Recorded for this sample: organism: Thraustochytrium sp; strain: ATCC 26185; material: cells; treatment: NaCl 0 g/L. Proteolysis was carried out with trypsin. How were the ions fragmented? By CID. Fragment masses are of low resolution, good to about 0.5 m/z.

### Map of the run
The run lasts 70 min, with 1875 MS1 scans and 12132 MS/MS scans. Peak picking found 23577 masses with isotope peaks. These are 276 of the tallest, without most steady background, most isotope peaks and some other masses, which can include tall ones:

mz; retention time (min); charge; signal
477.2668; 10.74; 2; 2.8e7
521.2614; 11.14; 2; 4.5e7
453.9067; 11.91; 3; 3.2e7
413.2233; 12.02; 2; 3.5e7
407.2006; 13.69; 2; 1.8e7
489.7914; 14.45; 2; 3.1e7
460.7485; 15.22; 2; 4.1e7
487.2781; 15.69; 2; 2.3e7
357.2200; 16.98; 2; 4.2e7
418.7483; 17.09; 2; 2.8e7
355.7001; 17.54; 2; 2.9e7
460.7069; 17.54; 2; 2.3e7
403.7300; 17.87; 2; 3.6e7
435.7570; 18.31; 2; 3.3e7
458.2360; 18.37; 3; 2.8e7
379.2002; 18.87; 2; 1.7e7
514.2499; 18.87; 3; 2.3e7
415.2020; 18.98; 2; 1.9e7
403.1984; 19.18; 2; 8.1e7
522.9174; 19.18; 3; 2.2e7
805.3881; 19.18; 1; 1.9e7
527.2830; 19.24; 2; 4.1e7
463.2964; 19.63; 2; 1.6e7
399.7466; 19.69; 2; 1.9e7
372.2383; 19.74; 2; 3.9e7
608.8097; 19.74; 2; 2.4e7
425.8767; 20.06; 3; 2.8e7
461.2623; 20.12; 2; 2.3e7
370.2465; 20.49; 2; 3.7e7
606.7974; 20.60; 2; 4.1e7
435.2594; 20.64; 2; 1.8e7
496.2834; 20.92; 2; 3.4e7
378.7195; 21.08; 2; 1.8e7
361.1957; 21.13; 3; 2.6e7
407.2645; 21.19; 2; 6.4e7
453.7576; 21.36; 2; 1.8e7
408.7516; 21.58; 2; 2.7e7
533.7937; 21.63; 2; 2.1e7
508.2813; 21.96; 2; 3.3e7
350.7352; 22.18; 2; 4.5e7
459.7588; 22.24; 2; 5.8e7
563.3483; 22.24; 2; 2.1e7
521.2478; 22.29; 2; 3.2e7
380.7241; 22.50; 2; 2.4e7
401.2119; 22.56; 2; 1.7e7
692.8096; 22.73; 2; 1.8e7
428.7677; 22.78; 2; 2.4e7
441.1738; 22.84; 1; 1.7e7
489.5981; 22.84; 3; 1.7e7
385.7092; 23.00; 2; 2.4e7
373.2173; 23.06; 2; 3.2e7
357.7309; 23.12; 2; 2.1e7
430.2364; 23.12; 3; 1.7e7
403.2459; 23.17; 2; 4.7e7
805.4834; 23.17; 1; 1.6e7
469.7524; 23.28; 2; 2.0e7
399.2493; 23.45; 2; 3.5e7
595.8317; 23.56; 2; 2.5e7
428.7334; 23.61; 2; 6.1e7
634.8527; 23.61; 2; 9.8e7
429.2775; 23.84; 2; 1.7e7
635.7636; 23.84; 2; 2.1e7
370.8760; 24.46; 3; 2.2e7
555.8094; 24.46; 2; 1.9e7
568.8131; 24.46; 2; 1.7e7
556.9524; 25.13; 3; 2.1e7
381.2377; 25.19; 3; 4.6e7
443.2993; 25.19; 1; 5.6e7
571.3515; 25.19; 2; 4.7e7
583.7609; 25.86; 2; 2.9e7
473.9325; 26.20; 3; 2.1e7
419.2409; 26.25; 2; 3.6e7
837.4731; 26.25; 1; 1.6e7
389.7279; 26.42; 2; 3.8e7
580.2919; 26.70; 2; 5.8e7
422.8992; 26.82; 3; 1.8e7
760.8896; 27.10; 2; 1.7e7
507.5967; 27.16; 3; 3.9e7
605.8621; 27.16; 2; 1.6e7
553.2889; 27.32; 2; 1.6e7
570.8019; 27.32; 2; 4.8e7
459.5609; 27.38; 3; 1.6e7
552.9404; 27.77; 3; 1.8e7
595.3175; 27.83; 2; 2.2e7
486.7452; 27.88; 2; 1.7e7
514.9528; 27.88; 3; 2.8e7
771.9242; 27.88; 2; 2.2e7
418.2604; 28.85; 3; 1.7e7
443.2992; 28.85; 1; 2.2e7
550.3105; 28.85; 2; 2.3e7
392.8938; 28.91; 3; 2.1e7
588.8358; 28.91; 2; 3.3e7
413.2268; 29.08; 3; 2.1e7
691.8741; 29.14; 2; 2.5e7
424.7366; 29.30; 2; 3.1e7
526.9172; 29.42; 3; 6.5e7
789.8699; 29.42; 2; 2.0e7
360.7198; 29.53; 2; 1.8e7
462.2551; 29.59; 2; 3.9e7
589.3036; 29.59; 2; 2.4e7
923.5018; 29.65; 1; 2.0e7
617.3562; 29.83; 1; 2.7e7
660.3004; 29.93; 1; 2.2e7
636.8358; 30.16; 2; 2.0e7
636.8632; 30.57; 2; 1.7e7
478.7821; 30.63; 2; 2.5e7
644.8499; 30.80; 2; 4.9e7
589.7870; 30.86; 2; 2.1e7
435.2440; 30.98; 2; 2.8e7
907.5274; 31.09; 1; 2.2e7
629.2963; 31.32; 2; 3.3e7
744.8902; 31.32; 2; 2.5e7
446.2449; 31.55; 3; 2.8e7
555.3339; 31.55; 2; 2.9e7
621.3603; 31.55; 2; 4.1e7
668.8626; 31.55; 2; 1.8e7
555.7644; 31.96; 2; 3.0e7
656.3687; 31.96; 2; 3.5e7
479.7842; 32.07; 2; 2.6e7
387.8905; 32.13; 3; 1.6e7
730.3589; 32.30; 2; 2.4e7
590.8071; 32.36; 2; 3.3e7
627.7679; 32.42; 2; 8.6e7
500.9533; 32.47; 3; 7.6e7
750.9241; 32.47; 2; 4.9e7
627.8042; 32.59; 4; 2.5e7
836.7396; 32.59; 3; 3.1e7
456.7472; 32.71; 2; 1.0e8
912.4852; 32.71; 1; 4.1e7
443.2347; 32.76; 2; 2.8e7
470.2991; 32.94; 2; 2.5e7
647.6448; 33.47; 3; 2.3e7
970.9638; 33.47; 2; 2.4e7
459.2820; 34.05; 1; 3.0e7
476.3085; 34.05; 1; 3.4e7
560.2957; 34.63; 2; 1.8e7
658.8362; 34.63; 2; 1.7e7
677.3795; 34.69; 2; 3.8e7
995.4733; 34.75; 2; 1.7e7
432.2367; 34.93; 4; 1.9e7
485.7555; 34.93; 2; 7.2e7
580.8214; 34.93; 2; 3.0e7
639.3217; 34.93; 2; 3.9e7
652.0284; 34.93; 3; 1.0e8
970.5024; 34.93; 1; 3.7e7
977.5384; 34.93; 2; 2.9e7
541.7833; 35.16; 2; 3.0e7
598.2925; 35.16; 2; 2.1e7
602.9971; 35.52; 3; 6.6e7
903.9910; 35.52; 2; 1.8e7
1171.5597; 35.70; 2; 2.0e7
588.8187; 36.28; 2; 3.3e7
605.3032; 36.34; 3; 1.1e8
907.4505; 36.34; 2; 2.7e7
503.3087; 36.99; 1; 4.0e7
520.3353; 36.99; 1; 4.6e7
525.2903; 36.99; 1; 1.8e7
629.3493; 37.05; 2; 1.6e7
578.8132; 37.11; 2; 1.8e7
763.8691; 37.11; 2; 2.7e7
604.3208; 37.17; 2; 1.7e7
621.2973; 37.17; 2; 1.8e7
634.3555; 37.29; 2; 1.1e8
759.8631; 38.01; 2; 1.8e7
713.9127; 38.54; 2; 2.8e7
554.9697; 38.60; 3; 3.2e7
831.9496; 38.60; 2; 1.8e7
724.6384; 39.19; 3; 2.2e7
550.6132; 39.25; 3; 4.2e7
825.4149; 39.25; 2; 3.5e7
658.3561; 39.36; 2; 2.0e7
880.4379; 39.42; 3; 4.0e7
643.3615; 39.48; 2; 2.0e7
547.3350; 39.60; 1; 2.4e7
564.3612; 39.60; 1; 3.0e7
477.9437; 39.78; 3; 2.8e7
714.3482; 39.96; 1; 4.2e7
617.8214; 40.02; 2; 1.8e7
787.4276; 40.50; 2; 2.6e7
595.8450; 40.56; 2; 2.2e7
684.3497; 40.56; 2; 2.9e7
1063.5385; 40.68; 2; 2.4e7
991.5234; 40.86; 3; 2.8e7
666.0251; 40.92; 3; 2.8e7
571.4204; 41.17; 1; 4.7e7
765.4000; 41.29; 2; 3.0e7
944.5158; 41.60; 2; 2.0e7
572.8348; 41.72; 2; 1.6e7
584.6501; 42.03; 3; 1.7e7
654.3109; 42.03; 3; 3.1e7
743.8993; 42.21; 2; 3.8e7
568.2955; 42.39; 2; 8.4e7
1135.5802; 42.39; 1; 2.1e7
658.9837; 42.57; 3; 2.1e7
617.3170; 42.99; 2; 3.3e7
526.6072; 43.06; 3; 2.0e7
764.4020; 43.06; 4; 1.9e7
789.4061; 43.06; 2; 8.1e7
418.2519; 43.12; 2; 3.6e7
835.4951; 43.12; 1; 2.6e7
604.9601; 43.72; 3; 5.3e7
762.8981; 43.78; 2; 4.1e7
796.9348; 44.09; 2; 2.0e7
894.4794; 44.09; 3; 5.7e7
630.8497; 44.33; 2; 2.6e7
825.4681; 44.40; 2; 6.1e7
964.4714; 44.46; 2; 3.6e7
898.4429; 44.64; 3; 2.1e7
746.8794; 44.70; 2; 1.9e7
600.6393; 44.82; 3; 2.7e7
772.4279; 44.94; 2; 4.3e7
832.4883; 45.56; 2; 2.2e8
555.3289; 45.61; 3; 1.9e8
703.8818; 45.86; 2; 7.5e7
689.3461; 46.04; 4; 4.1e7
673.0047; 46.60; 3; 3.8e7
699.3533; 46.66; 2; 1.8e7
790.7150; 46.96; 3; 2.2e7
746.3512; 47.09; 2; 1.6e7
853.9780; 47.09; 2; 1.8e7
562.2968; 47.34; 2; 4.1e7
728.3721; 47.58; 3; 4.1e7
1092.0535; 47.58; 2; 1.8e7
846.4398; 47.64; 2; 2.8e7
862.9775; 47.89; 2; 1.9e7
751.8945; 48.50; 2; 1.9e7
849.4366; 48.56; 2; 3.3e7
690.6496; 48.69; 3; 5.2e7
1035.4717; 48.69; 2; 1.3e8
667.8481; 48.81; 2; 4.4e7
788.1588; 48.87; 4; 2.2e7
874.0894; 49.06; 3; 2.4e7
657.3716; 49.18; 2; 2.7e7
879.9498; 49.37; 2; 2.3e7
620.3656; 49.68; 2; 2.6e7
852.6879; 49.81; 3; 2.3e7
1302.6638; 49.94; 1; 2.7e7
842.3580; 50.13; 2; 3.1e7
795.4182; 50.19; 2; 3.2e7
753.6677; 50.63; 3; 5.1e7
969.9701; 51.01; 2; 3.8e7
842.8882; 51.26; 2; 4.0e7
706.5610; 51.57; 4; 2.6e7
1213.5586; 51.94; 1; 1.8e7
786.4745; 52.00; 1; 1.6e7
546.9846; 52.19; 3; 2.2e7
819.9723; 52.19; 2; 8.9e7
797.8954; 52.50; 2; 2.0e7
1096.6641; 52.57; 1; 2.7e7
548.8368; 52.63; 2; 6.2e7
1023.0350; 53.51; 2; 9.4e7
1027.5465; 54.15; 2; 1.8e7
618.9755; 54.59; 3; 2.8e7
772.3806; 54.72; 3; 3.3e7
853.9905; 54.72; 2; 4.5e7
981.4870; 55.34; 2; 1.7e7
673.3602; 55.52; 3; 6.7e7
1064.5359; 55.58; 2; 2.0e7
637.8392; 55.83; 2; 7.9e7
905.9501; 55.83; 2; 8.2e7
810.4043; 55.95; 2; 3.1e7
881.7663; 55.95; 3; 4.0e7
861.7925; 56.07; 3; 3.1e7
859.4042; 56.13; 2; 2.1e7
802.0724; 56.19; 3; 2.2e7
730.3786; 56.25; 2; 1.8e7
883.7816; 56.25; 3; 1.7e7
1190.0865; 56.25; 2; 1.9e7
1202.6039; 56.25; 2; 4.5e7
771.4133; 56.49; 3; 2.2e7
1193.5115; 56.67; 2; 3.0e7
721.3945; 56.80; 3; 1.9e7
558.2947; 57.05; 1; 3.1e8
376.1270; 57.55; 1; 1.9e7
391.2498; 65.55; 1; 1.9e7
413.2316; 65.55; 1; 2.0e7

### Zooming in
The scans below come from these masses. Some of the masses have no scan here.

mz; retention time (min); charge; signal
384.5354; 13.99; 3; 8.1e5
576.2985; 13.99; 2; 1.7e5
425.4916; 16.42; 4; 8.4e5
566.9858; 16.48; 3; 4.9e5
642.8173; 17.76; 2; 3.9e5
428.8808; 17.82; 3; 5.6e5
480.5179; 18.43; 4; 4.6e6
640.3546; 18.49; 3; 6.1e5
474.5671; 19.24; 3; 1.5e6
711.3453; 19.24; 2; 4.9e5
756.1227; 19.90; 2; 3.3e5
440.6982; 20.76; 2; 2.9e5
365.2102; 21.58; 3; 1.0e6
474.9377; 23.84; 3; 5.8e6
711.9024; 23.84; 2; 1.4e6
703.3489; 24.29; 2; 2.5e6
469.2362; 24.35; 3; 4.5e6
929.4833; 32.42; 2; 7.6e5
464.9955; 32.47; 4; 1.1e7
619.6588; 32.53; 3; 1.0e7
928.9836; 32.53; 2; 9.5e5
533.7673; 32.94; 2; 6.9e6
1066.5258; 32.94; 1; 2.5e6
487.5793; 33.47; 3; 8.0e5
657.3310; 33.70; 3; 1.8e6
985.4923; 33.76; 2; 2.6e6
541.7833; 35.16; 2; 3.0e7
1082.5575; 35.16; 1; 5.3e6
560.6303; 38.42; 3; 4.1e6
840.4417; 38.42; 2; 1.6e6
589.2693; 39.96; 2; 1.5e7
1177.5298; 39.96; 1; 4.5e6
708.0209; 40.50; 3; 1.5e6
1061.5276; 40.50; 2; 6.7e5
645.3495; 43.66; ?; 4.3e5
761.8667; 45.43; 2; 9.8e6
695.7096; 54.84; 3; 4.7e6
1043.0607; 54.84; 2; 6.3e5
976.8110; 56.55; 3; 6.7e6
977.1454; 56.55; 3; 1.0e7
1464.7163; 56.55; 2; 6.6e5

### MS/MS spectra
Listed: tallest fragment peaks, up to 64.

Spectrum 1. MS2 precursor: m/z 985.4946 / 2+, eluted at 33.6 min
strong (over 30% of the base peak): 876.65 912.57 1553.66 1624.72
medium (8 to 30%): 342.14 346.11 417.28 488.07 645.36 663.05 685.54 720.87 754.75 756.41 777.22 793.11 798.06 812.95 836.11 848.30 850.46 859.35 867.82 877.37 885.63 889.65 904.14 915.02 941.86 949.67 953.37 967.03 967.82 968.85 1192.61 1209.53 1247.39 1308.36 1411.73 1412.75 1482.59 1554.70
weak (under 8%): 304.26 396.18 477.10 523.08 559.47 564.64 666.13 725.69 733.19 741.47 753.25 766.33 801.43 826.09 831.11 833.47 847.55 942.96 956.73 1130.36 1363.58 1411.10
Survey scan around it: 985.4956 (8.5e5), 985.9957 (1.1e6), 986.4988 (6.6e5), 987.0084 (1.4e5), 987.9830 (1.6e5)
Top hit: LYLSNAVQQGHEAAAAQAQ
Match probability: 99%
Identified fragments:
346.11	y3+
417.28	y4+
488.07	y5+
953.37	y10+
1209.53	y12+
1308.36	y13+
847.55	y17++
1411.73	b13+
1482.59	b14+
1553.66	b15+
1624.72	b16+
812.95	b16++
876.65	b17++
912.57	b18++
741.47	y8-H2O+
645.36	b6-NH3+
733.19	a7+
1412.75	b13+ M+1
1554.70	b15+ M+1

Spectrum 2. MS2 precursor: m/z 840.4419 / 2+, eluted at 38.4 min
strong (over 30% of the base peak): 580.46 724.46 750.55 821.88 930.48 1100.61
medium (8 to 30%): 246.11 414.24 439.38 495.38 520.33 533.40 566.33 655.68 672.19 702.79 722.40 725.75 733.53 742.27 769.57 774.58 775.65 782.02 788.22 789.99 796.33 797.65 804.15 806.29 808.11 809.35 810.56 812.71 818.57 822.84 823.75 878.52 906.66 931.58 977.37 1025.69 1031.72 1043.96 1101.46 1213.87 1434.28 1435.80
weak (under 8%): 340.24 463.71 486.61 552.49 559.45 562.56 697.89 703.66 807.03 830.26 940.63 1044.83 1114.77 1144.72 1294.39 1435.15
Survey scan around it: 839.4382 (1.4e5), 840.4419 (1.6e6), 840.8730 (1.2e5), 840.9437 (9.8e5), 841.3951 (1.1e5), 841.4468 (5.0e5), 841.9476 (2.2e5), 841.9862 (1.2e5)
Top hit: VDDHIGIGVAGLTADAR
Match probability: 99%
Identified fragments:
246.11	y2+
533.40	y5+
774.58	y8+
930.48	y10+
1043.96	y11+
1100.61	y12+
1213.87	y13+
580.46	b5+
750.55	b7+
906.66	b9+
1025.69	y11-H2O+
724.46	y15-H2O++
562.56	b5-H2O+
439.38	a4+
552.49	a5+
722.40	a7+
733.53	y15++ or b7-NH3+
931.58	y10+ M+1
1101.46	y12+ M+1

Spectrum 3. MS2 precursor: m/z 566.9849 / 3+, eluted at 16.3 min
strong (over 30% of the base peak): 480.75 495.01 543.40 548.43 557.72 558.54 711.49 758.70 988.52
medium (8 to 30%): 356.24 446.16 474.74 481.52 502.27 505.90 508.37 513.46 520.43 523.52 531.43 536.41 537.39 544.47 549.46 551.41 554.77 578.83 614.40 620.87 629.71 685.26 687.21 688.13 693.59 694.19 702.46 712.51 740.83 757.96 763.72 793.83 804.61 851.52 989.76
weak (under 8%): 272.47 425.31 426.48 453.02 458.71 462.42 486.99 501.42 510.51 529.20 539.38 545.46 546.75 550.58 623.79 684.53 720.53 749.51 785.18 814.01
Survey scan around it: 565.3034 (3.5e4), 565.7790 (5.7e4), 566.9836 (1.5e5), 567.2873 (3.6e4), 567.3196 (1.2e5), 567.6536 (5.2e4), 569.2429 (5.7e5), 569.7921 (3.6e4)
Top hit: LAEQGRPVHPAPSALR
Match probability: 99%
Identified fragments:
446.16	y4+
543.40	y5+
272.47	y5++
614.40	y6+
711.49	y7+
356.24	y7++
474.74	y9++
629.71	y12++
693.59	y13++
757.96	y14++
505.90	y14+++
793.83	y15++
851.52	b8+
988.52	b9+
495.01	b9++
578.83	b11++
684.53	y13-H2O++
544.47	y5+ M+1
712.51	y7+ M+1

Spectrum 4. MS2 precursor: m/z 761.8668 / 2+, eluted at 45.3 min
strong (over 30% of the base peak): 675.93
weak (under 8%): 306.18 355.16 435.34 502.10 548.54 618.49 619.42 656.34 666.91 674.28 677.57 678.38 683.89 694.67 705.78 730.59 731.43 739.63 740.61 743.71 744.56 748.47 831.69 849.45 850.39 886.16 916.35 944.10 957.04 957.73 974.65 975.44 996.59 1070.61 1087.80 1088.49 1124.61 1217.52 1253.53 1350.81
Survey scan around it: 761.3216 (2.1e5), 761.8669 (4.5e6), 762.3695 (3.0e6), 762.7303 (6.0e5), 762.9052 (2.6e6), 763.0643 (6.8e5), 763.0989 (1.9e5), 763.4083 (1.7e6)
Top hit: ATPEQFTEALEMR
Match probability: 99%
Identified fragments:
435.34	y3+
548.54	y4+
619.42	y5+
748.47	y6+
849.45	y7+
996.59	y8+
1124.61	y9+
1253.53	y10+
675.93	y11++
1088.49	b10+
1217.52	b11+
666.91	y11-H2O++
656.34	b6-H2O+
1070.61	b10-H2O+
850.39	y7+ M+1

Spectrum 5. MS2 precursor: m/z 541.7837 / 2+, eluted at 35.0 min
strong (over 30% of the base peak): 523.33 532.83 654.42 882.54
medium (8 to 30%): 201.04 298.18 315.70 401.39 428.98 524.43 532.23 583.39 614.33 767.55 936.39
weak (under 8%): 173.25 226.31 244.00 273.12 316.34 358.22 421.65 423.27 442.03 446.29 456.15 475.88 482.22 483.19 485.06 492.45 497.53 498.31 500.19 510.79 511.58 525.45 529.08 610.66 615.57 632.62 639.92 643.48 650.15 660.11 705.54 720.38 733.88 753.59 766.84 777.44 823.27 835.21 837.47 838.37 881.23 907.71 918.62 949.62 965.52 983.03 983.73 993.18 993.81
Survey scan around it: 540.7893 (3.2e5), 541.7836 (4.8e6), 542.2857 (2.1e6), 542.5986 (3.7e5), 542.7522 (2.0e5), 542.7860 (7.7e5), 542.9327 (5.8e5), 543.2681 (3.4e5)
Top hit: VTDLAC[+57.0215]YIK
Match probability: 99%
Identified fragments:
423.27	y3+
583.39	y4+
654.42	y5+
767.55	y6+
882.54	y7+
201.04	b2+
428.98	b4+
500.19	b5+
660.11	b6+
823.27	b7+
936.39	b8+
298.18	b3-H2O+
482.22	b5-H2O+
532.83	p-H2O++

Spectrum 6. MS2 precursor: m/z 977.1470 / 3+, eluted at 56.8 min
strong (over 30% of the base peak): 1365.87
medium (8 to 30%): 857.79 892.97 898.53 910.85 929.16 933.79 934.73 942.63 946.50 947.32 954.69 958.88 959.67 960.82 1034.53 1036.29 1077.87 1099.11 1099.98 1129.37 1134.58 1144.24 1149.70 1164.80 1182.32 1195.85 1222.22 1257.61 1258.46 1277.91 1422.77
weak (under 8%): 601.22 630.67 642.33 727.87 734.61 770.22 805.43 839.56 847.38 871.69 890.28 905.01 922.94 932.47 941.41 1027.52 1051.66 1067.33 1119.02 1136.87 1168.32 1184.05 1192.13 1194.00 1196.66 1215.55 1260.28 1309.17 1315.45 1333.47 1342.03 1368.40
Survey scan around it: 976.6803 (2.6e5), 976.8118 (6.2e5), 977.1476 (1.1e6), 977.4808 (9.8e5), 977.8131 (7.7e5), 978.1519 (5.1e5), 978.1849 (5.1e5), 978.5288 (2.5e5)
Top hit: VVTDADMEAIVADEIYQPEHVWELR picked at isotope +1
Match probability: 99%
Identified fragments:
839.56	y6+
857.79	y13++
892.97	y14++
942.63	y15++
1034.53	y17++
1099.11	y18++
1164.80	y19++
1222.22	y20++
1257.61	y21++
1365.87	y23++
910.85	y23+++
601.22	b6+
1215.55	b12+
1027.52	b10-H2O+

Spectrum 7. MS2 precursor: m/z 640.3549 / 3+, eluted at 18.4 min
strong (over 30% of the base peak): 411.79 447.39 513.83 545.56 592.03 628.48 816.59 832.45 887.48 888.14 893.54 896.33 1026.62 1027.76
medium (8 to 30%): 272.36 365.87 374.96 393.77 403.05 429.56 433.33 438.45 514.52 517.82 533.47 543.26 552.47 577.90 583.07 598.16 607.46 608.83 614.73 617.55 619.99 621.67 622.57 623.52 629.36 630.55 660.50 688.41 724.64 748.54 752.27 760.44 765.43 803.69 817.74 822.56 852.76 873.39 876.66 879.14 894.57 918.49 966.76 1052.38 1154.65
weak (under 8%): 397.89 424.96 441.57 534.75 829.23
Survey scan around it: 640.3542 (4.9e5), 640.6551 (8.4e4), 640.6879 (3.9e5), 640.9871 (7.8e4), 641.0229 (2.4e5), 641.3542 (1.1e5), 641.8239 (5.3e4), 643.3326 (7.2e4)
Top hit: KQGTGGVHGAPLGVDEIKR
Match probability: 99%
Identified fragments:
545.56	y4+
660.50	y5+
816.59	y7+
1026.62	y9+
513.83	y9++
1154.65	y11+
577.90	y11++
724.64	y14++
803.69	y16++
896.33	y18++
628.48	b7+
765.43	b8+
822.56	b9+
411.79	b9++
893.54	b10+
447.39	b10++
552.47	b12++
873.39	b18++
748.54	b8-NH3+
403.05	b9-H2O++
438.45	b10-H2O++
621.67	b14-H2O++
629.36	b7+ M+1
817.74	y7+ M+1
894.57	b10+ M+1
1027.76	y9+ M+1

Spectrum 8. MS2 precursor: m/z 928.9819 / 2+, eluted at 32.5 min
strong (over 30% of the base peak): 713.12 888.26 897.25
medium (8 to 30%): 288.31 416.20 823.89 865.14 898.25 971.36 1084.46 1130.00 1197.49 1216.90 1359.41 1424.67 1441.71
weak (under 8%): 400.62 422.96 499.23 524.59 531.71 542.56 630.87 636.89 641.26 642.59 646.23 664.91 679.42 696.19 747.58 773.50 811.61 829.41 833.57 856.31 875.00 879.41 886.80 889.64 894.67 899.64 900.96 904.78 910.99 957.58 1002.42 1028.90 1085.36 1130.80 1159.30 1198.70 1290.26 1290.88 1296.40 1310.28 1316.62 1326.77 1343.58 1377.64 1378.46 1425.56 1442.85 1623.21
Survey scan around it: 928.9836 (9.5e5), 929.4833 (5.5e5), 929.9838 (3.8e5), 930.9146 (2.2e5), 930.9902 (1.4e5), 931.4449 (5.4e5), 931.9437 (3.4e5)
Top hit: VAM[+15.9949]DHASTAALLEDLRK
Match probability: 99%
Identified fragments:
416.20	y3+
773.50	y6+
957.58	y8+
1130.00	y10+
1216.90	y11+
1424.67	y13+
713.12	y13++
879.41	y16++
641.26	b6+
829.41	b8+
971.36	b10+
1084.46	b11+
1197.49	b12+
1326.77	b13+
1441.71	b14+
1085.36	b11+ M+1
1130.80	y10+ M+1
1425.56	y13+ M+1
1442.85	b14+ M+1

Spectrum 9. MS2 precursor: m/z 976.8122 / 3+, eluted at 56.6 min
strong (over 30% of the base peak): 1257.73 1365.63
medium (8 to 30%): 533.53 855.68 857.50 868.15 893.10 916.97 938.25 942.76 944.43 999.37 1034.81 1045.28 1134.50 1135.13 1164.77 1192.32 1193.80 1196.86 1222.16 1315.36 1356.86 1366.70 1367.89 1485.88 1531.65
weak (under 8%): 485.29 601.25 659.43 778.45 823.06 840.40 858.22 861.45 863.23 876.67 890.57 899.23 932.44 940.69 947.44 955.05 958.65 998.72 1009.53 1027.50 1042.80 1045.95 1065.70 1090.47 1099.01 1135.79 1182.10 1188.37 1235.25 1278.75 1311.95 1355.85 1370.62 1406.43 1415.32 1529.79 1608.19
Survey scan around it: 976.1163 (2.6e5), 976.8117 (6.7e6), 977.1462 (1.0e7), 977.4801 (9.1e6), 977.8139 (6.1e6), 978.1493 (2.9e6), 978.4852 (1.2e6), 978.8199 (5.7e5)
Top hit: VVTDADMEAIVADEIYQPEHVWELR
Match probability: 99%
Identified fragments:
1065.70	y8+
533.53	y8++
1193.80	y9+
1356.86	y10+
857.50	y13++
893.10	y14++
942.76	y15++
999.37	y16++
1034.81	y17++
1164.77	y19++
1222.16	y20++
1257.73	y21++
1315.36	y22++
1365.63	y23++
1415.32	y24++
601.25	b6+
861.45	b8+

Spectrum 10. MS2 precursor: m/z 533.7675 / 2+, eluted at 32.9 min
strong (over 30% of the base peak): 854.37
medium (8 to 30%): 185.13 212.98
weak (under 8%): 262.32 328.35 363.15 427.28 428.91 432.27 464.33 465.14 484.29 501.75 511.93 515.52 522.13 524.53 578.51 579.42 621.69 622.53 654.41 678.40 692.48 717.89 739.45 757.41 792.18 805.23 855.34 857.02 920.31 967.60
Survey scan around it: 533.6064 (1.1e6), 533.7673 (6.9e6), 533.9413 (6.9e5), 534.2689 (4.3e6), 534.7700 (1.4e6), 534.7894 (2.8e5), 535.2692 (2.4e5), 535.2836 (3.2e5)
Top hit: VIDC[+57.0215]FGLDK
Match probability: 99%
Identified fragments:
262.32	y2+
739.45	y6+
854.37	y7+
967.60	y8+
484.29	y8++
212.98	b2+
185.13	a2+
855.34	y7+ M+1

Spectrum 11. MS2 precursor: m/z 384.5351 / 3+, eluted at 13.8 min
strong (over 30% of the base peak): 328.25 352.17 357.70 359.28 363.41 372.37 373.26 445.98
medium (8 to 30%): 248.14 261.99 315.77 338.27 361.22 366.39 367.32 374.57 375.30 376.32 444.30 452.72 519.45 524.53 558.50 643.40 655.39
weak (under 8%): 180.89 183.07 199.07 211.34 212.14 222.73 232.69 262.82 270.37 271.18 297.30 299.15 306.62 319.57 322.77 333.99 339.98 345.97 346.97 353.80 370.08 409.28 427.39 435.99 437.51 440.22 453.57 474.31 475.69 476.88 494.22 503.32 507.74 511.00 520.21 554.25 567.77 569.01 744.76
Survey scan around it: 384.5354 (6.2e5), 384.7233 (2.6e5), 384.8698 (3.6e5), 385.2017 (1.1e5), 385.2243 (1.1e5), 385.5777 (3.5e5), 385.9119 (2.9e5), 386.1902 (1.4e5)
Top hit: NM[+15.9949]FIRPETK
Match probability: 90%
Identified fragments:
248.14	y2+
474.31	y4+
315.77	y5++
372.37	y6++
445.98	y7++
519.45	y8++
261.99	b2+
409.28	b3+
452.72	b7++

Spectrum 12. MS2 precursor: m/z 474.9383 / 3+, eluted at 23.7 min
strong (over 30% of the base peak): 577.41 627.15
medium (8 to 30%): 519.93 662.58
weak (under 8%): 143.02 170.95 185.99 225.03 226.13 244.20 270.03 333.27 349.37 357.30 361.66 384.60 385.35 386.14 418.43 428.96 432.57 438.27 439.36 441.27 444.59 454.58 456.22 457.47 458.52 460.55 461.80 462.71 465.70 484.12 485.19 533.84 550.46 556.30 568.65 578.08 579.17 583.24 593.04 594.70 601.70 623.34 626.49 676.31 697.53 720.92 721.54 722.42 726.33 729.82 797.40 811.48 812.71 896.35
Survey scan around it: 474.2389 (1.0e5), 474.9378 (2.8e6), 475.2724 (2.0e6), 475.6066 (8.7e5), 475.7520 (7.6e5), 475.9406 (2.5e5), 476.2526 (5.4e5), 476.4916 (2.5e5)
Top hit: VAVDVKNPQDLPK
Match probability: 99%
Identified fragments:
357.30	y3+
697.53	y6+
349.37	y6++
519.93	y9++
577.41	y10++
627.15	y11++
418.43	y11+++
662.58	y12++
484.12	b5+

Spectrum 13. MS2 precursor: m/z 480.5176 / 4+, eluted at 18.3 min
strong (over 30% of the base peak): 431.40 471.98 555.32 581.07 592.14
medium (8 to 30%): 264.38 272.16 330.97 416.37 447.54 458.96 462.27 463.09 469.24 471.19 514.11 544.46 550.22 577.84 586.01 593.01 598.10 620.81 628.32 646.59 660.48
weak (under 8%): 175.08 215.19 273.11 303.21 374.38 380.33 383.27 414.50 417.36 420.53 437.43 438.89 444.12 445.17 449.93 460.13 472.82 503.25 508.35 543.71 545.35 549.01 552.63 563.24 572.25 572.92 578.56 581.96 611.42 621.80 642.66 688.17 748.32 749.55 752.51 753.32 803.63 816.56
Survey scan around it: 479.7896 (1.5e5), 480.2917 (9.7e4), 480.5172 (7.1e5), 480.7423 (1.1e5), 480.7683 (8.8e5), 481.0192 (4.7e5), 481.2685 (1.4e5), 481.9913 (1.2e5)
Same neutral mass as scan 7, in a different charge state and at about the same time. Shared peaks include scan 7's b7+, b10++, y5+, y7+, y9++, y11++ and y16++.
Top hit: KQGTGGVHGAPLGVDEIKR
Match probability: 99%
Identified fragments:
175.08	y1+
303.21	y2+
416.37	y3+
660.48	y5+
816.56	y7+
514.11	y9++
577.84	y11++
646.59	y12++
431.40	y12+++
803.63	y16++
555.32	y17+++
471.98	b5+
628.32	b7+
447.54	b10++
581.07	b13++
330.97	y5++ or b11+++
472.82	b5+ M+1

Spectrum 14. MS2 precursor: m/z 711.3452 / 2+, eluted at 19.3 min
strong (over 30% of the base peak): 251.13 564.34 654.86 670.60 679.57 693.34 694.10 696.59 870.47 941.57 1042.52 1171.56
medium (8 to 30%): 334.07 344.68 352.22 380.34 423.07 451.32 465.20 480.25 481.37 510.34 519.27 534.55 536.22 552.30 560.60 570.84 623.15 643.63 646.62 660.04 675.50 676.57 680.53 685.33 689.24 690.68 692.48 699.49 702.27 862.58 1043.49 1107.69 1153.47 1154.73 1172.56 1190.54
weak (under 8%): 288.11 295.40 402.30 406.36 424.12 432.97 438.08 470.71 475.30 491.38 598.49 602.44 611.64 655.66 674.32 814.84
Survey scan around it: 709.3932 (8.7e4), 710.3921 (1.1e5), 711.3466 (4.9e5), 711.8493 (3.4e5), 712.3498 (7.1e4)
Top hit: LHETAYM[+15.9949]GTGLGR
Match probability: 99%
Identified fragments:
402.30	y4+
870.47	y8+
941.57	y9+
1042.52	y10+
1171.56	y11+
654.86	y12++
251.13	b2+
380.34	b3+
552.30	b5+
1190.54	b11+
352.22	a3+
702.27	p-H2O++
1043.49	y10+ M+1

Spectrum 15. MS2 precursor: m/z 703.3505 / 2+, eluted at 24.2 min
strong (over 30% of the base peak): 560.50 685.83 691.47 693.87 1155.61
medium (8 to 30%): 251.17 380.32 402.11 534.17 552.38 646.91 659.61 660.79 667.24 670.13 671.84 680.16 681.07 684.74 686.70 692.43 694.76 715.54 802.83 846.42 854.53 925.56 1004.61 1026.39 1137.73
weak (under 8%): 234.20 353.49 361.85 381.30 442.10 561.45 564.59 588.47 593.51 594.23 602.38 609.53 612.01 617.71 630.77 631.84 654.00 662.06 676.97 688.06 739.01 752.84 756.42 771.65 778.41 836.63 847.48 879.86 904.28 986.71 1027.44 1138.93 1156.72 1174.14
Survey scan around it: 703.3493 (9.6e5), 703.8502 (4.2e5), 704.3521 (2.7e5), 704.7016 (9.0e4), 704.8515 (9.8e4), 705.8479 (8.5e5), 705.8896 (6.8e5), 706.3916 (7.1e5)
Against scan 14, the neutral mass is about 15.99 Da lighter. Recurring here: that scan's b2+, b3+ and b5+. Moved by the same mass, divided by the ion's charge: scan 14's y8+ to 854.53, y9+ to 925.56, y11+ to 1155.61, y12++ to 646.91.
Top hit: LHETAYMGTGLGR
Match probability: 99%
Identified fragments:
560.50	y6+
691.47	y7+
854.53	y8+
925.56	y9+
1155.61	y11+
646.91	y12++
251.17	b2+
380.32	b3+
552.38	b5+
715.54	b6+
846.42	b7+
1004.61	b9+
836.63	y8-H2O+
1137.73	y11-H2O+
234.20	b2-NH3+
693.87	p-H2O++
381.30	b3+ M+1
561.45	y6+ M+1
692.43	y7+ M+1
847.48	b7+ M+1

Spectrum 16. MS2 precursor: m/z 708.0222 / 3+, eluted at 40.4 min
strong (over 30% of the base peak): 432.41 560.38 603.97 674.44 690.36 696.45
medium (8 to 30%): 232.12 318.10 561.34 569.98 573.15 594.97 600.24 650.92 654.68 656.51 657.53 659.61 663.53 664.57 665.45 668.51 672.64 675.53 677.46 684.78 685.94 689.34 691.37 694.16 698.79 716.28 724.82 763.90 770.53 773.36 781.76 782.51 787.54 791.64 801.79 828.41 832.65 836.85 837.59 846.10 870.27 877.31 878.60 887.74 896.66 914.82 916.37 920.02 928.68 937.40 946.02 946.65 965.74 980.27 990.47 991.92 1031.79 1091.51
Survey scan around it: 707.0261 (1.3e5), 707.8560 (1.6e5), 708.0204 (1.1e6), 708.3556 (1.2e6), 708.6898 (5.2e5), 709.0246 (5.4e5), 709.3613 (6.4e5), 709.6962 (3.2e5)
Top hit: FKVNDDGTLTDELNGATVGR
Match probability: 99%
Identified fragments:
232.12	y2+
432.41	y4+
560.38	y6+
674.44	y7+
787.54	y8+
916.37	y9+
990.47	b9+
1091.51	b10+
603.97	b11++
668.51	b12++
724.82	b13++
846.10	b16++
896.66	b17++
946.02	b18++
561.34	y6+ M+1
675.53	y7+ M+1

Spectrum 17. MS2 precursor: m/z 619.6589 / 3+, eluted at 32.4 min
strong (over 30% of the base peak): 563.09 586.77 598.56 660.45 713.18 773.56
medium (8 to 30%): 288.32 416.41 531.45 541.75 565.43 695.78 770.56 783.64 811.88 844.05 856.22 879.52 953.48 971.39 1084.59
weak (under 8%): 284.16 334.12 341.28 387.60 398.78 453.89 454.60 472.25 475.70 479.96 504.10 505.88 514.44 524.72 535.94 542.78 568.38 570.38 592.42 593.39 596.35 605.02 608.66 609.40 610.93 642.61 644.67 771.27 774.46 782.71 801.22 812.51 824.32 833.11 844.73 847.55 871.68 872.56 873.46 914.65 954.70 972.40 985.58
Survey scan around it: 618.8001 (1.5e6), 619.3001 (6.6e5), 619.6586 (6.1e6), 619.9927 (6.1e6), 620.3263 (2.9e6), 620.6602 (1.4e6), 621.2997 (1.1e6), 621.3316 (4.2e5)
Same neutral mass as scan 8, at another charge and at about the same time. Shared peaks include scan 8's b10+, b11+, y3+, y6+, y13++ and y16++.
Top hit: VAM[+15.9949]DHASTAALLEDLRK
Match probability: 99%
Identified fragments:
416.41	y3+
531.45	y4+
660.45	y5+
773.56	y6+
565.43	y10++
713.18	y13++
770.56	y14++
844.05	y15++
563.09	y15+++
879.52	y16++
586.77	y16+++
570.38	b5+
971.39	b10+
1084.59	b11+
856.22	b16++
953.48	b10-H2O+
774.46	y6+ M+1
972.40	b10+ M+1

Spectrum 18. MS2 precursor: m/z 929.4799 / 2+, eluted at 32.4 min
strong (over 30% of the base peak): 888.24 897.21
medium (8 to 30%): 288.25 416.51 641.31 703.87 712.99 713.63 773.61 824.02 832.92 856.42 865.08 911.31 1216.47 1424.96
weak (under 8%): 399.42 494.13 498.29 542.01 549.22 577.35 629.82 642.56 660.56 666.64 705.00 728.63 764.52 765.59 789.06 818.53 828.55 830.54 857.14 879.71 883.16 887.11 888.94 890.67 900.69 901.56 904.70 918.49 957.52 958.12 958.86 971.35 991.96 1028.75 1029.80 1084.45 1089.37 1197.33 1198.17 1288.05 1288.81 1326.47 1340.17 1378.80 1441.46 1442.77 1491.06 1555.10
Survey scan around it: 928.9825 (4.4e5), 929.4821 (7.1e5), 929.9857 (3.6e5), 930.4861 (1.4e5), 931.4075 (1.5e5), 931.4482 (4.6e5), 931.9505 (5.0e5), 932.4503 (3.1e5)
Top hit: VAM[+15.9949]DHASTAALLEDLRK picked at isotope +1
Match probability: 99%
Identified fragments:
416.51	y3+
660.56	y5+
773.61	y6+
957.52	y8+
1028.75	y9+
1424.96	y13+
712.99	y13++
879.71	y16++
641.31	b6+
971.35	b10+
1084.45	b11+
856.42	b16++
399.42	y3-NH3+
642.56	y5-H2O+
1029.80	y9+ M+1

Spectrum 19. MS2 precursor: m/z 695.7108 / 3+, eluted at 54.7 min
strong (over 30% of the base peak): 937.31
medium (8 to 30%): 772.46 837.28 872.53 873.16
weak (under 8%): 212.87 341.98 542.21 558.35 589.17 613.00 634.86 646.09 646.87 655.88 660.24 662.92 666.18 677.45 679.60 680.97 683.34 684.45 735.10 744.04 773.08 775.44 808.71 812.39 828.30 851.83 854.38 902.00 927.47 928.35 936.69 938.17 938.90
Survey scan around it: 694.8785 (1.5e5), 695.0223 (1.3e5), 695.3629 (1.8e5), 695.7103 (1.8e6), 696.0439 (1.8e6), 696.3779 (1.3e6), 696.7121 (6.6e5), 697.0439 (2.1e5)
Top hit: VIEAEGEAQAAELISDALKK
Match probability: 90%
Identified fragments:
679.60	y13++
744.04	y14++
772.46	y15++
837.28	y16++
872.53	y17++
937.31	y18++

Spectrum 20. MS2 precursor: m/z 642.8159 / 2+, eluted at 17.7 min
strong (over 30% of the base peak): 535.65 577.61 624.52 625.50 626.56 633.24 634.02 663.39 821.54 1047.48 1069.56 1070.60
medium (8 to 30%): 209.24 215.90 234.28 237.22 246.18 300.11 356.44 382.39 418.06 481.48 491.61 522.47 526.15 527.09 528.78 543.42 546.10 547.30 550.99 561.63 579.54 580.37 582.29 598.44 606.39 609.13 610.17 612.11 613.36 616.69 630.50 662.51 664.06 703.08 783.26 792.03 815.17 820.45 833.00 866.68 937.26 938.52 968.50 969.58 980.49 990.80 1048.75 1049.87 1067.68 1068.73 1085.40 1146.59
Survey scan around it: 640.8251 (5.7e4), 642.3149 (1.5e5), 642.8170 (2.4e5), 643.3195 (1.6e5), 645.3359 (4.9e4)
Top hit: SQTFC[+57.0215]DKLSAK
Match probability: 99%
Identified fragments:
821.54	y7+
968.50	y8+
1069.56	y9+
535.65	y9++
624.52	b5+
980.49	b8+
1067.68	b9+
300.11	b3-NH3+
606.39	b5-H2O+
634.02	p-H2O++

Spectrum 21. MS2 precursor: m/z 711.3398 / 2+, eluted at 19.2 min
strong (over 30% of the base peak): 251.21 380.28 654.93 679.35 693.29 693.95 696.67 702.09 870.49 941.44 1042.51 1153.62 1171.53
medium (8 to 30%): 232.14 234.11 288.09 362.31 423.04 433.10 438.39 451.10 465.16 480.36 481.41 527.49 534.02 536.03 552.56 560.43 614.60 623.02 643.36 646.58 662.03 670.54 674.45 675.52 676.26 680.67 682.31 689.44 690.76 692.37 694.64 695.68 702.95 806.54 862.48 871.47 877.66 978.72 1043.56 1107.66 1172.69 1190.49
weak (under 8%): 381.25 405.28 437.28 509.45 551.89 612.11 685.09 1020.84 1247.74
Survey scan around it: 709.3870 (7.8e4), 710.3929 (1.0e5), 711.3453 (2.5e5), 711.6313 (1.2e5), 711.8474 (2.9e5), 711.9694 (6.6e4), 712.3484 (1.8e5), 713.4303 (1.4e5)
The same precursor as scan 14 and at about the same time. Shared peaks include that scan's b2+, b3+, b11+, y8+, y9+, y10+, y11+ and y12++.
Top hit: LHETAYM[+15.9949]GTGLGR
Match probability: 90%
Identified fragments:
232.14	y2+
560.43	y6+
870.49	y8+
941.44	y9+
1042.51	y10+
1171.53	y11+
654.93	y12++
251.21	b2+
380.28	b3+
862.48	b7+
1190.49	b11+
1247.74	b12+
362.31	b3-H2O+
702.09	p-H2O++
381.25	b3+ M+1
871.47	y8+ M+1
1043.56	y10+ M+1
1172.69	y11+ M+1

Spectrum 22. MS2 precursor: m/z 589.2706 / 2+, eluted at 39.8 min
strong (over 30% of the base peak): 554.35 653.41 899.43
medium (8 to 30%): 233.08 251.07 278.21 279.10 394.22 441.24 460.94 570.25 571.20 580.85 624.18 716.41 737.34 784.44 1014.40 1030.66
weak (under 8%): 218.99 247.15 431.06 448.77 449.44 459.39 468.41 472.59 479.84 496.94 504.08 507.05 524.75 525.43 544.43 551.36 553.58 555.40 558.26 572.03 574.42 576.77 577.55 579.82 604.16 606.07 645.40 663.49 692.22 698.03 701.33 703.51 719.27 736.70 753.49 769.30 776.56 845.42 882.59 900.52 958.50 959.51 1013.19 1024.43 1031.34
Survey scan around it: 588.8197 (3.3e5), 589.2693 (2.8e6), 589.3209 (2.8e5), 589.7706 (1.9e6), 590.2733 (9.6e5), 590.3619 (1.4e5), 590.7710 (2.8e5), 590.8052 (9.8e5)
Top hit: YDDMVLYMK
Match probability: 99%
Identified fragments:
278.21	y2+
441.24	y3+
554.35	y4+
653.41	y5+
784.44	y6+
899.43	y7+
1014.40	y8+
279.10	b2+
394.22	b3+
624.18	b5+
737.34	b6+
719.27	b6-H2O+
251.07	a2+
555.40	y4+ M+1

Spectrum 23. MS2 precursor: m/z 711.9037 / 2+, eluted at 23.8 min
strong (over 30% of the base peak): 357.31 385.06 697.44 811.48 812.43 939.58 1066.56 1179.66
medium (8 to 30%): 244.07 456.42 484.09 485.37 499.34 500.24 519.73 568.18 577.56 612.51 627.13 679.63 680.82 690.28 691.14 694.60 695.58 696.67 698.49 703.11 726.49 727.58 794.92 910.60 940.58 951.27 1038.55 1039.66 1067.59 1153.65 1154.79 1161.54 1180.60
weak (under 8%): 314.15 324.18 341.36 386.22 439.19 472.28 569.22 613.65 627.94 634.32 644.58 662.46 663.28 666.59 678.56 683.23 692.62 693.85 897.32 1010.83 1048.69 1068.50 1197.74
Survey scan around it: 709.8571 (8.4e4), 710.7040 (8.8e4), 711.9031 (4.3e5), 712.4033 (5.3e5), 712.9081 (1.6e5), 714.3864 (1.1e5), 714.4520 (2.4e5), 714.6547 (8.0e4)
The same neutral mass as scan 12, at another charge and at about the same time. Shared peaks include that scan's y3+, y6+, y9++, y10++, y11++ and y12++.
Top hit: VAVDVKNPQDLPK
Match probability: 99%
Identified fragments:
244.07	y2+
357.31	y3+
472.28	y4+
697.44	y6+
811.48	y7+
939.58	y8+
1038.55	y9+
519.73	y9++
1153.65	y10+
577.56	y10++
627.13	y11++
662.46	y12++
385.06	b4+
612.51	b6+
726.49	b7+
1066.56	b10+
1179.66	b11+
1048.69	b10-H2O+
703.11	p-H2O++
386.22	b4+ M+1
698.49	y6+ M+1
727.58	b7+ M+1
812.43	y7+ M+1
940.58	y8+ M+1
1039.66	y9+ M+1
1067.59	b10+ M+1
1154.79	y10+ M+1
1180.60	b11+ M+1

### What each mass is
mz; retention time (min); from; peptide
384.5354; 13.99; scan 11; NM[+15.9949]FIRPETK
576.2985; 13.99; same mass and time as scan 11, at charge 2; NM[+15.9949]FIRPETK
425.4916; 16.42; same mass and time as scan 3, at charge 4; LAEQGRPVHPAPSALR
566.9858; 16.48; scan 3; LAEQGRPVHPAPSALR
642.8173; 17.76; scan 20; SQTFC[+57.0215]DKLSAK
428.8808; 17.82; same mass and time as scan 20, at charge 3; SQTFC[+57.0215]DKLSAK
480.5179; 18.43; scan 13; KQGTGGVHGAPLGVDEIKR
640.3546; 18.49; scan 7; KQGTGGVHGAPLGVDEIKR
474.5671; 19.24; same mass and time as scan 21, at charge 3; LHETAYM[+15.9949]GTGLGR
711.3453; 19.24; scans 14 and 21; LHETAYM[+15.9949]GTGLGR
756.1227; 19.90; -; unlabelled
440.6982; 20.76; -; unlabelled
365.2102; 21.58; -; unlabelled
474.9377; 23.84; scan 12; VAVDVKNPQDLPK
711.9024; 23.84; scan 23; VAVDVKNPQDLPK
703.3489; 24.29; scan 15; LHETAYMGTGLGR
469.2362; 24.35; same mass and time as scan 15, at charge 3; LHETAYMGTGLGR
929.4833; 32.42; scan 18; VAM[+15.9949]DHASTAALLEDLRK picked at isotope +1
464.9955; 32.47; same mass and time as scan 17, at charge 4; VAM[+15.9949]DHASTAALLEDLRK
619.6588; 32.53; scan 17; VAM[+15.9949]DHASTAALLEDLRK
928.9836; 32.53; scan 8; VAM[+15.9949]DHASTAALLEDLRK
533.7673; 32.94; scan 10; VIDC[+57.0215]FGLDK
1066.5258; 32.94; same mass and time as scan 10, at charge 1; VIDC[+57.0215]FGLDK
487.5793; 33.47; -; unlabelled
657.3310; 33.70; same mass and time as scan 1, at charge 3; LYLSNAVQQGHEAAAAQAQ
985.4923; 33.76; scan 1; LYLSNAVQQGHEAAAAQAQ
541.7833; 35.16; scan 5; VTDLAC[+57.0215]YIK
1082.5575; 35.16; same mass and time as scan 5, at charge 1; VTDLAC[+57.0215]YIK
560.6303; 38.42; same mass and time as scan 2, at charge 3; VDDHIGIGVAGLTADAR
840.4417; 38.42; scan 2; VDDHIGIGVAGLTADAR
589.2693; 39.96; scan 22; YDDMVLYMK
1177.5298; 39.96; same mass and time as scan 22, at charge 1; YDDMVLYMK
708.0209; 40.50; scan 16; FKVNDDGTLTDELNGATVGR
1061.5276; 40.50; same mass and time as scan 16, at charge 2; FKVNDDGTLTDELNGATVGR
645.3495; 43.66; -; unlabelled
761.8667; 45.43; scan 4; ATPEQFTEALEMR
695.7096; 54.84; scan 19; VIEAEGEAQAAELISDALKK
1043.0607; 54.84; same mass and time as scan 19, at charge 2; VIEAEGEAQAAELISDALKK
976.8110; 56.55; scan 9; VVTDADMEAIVADEIYQPEHVWELR
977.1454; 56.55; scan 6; VVTDADMEAIVADEIYQPEHVWELR picked at isotope +1
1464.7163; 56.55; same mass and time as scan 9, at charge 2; VVTDADMEAIVADEIYQPEHVWELR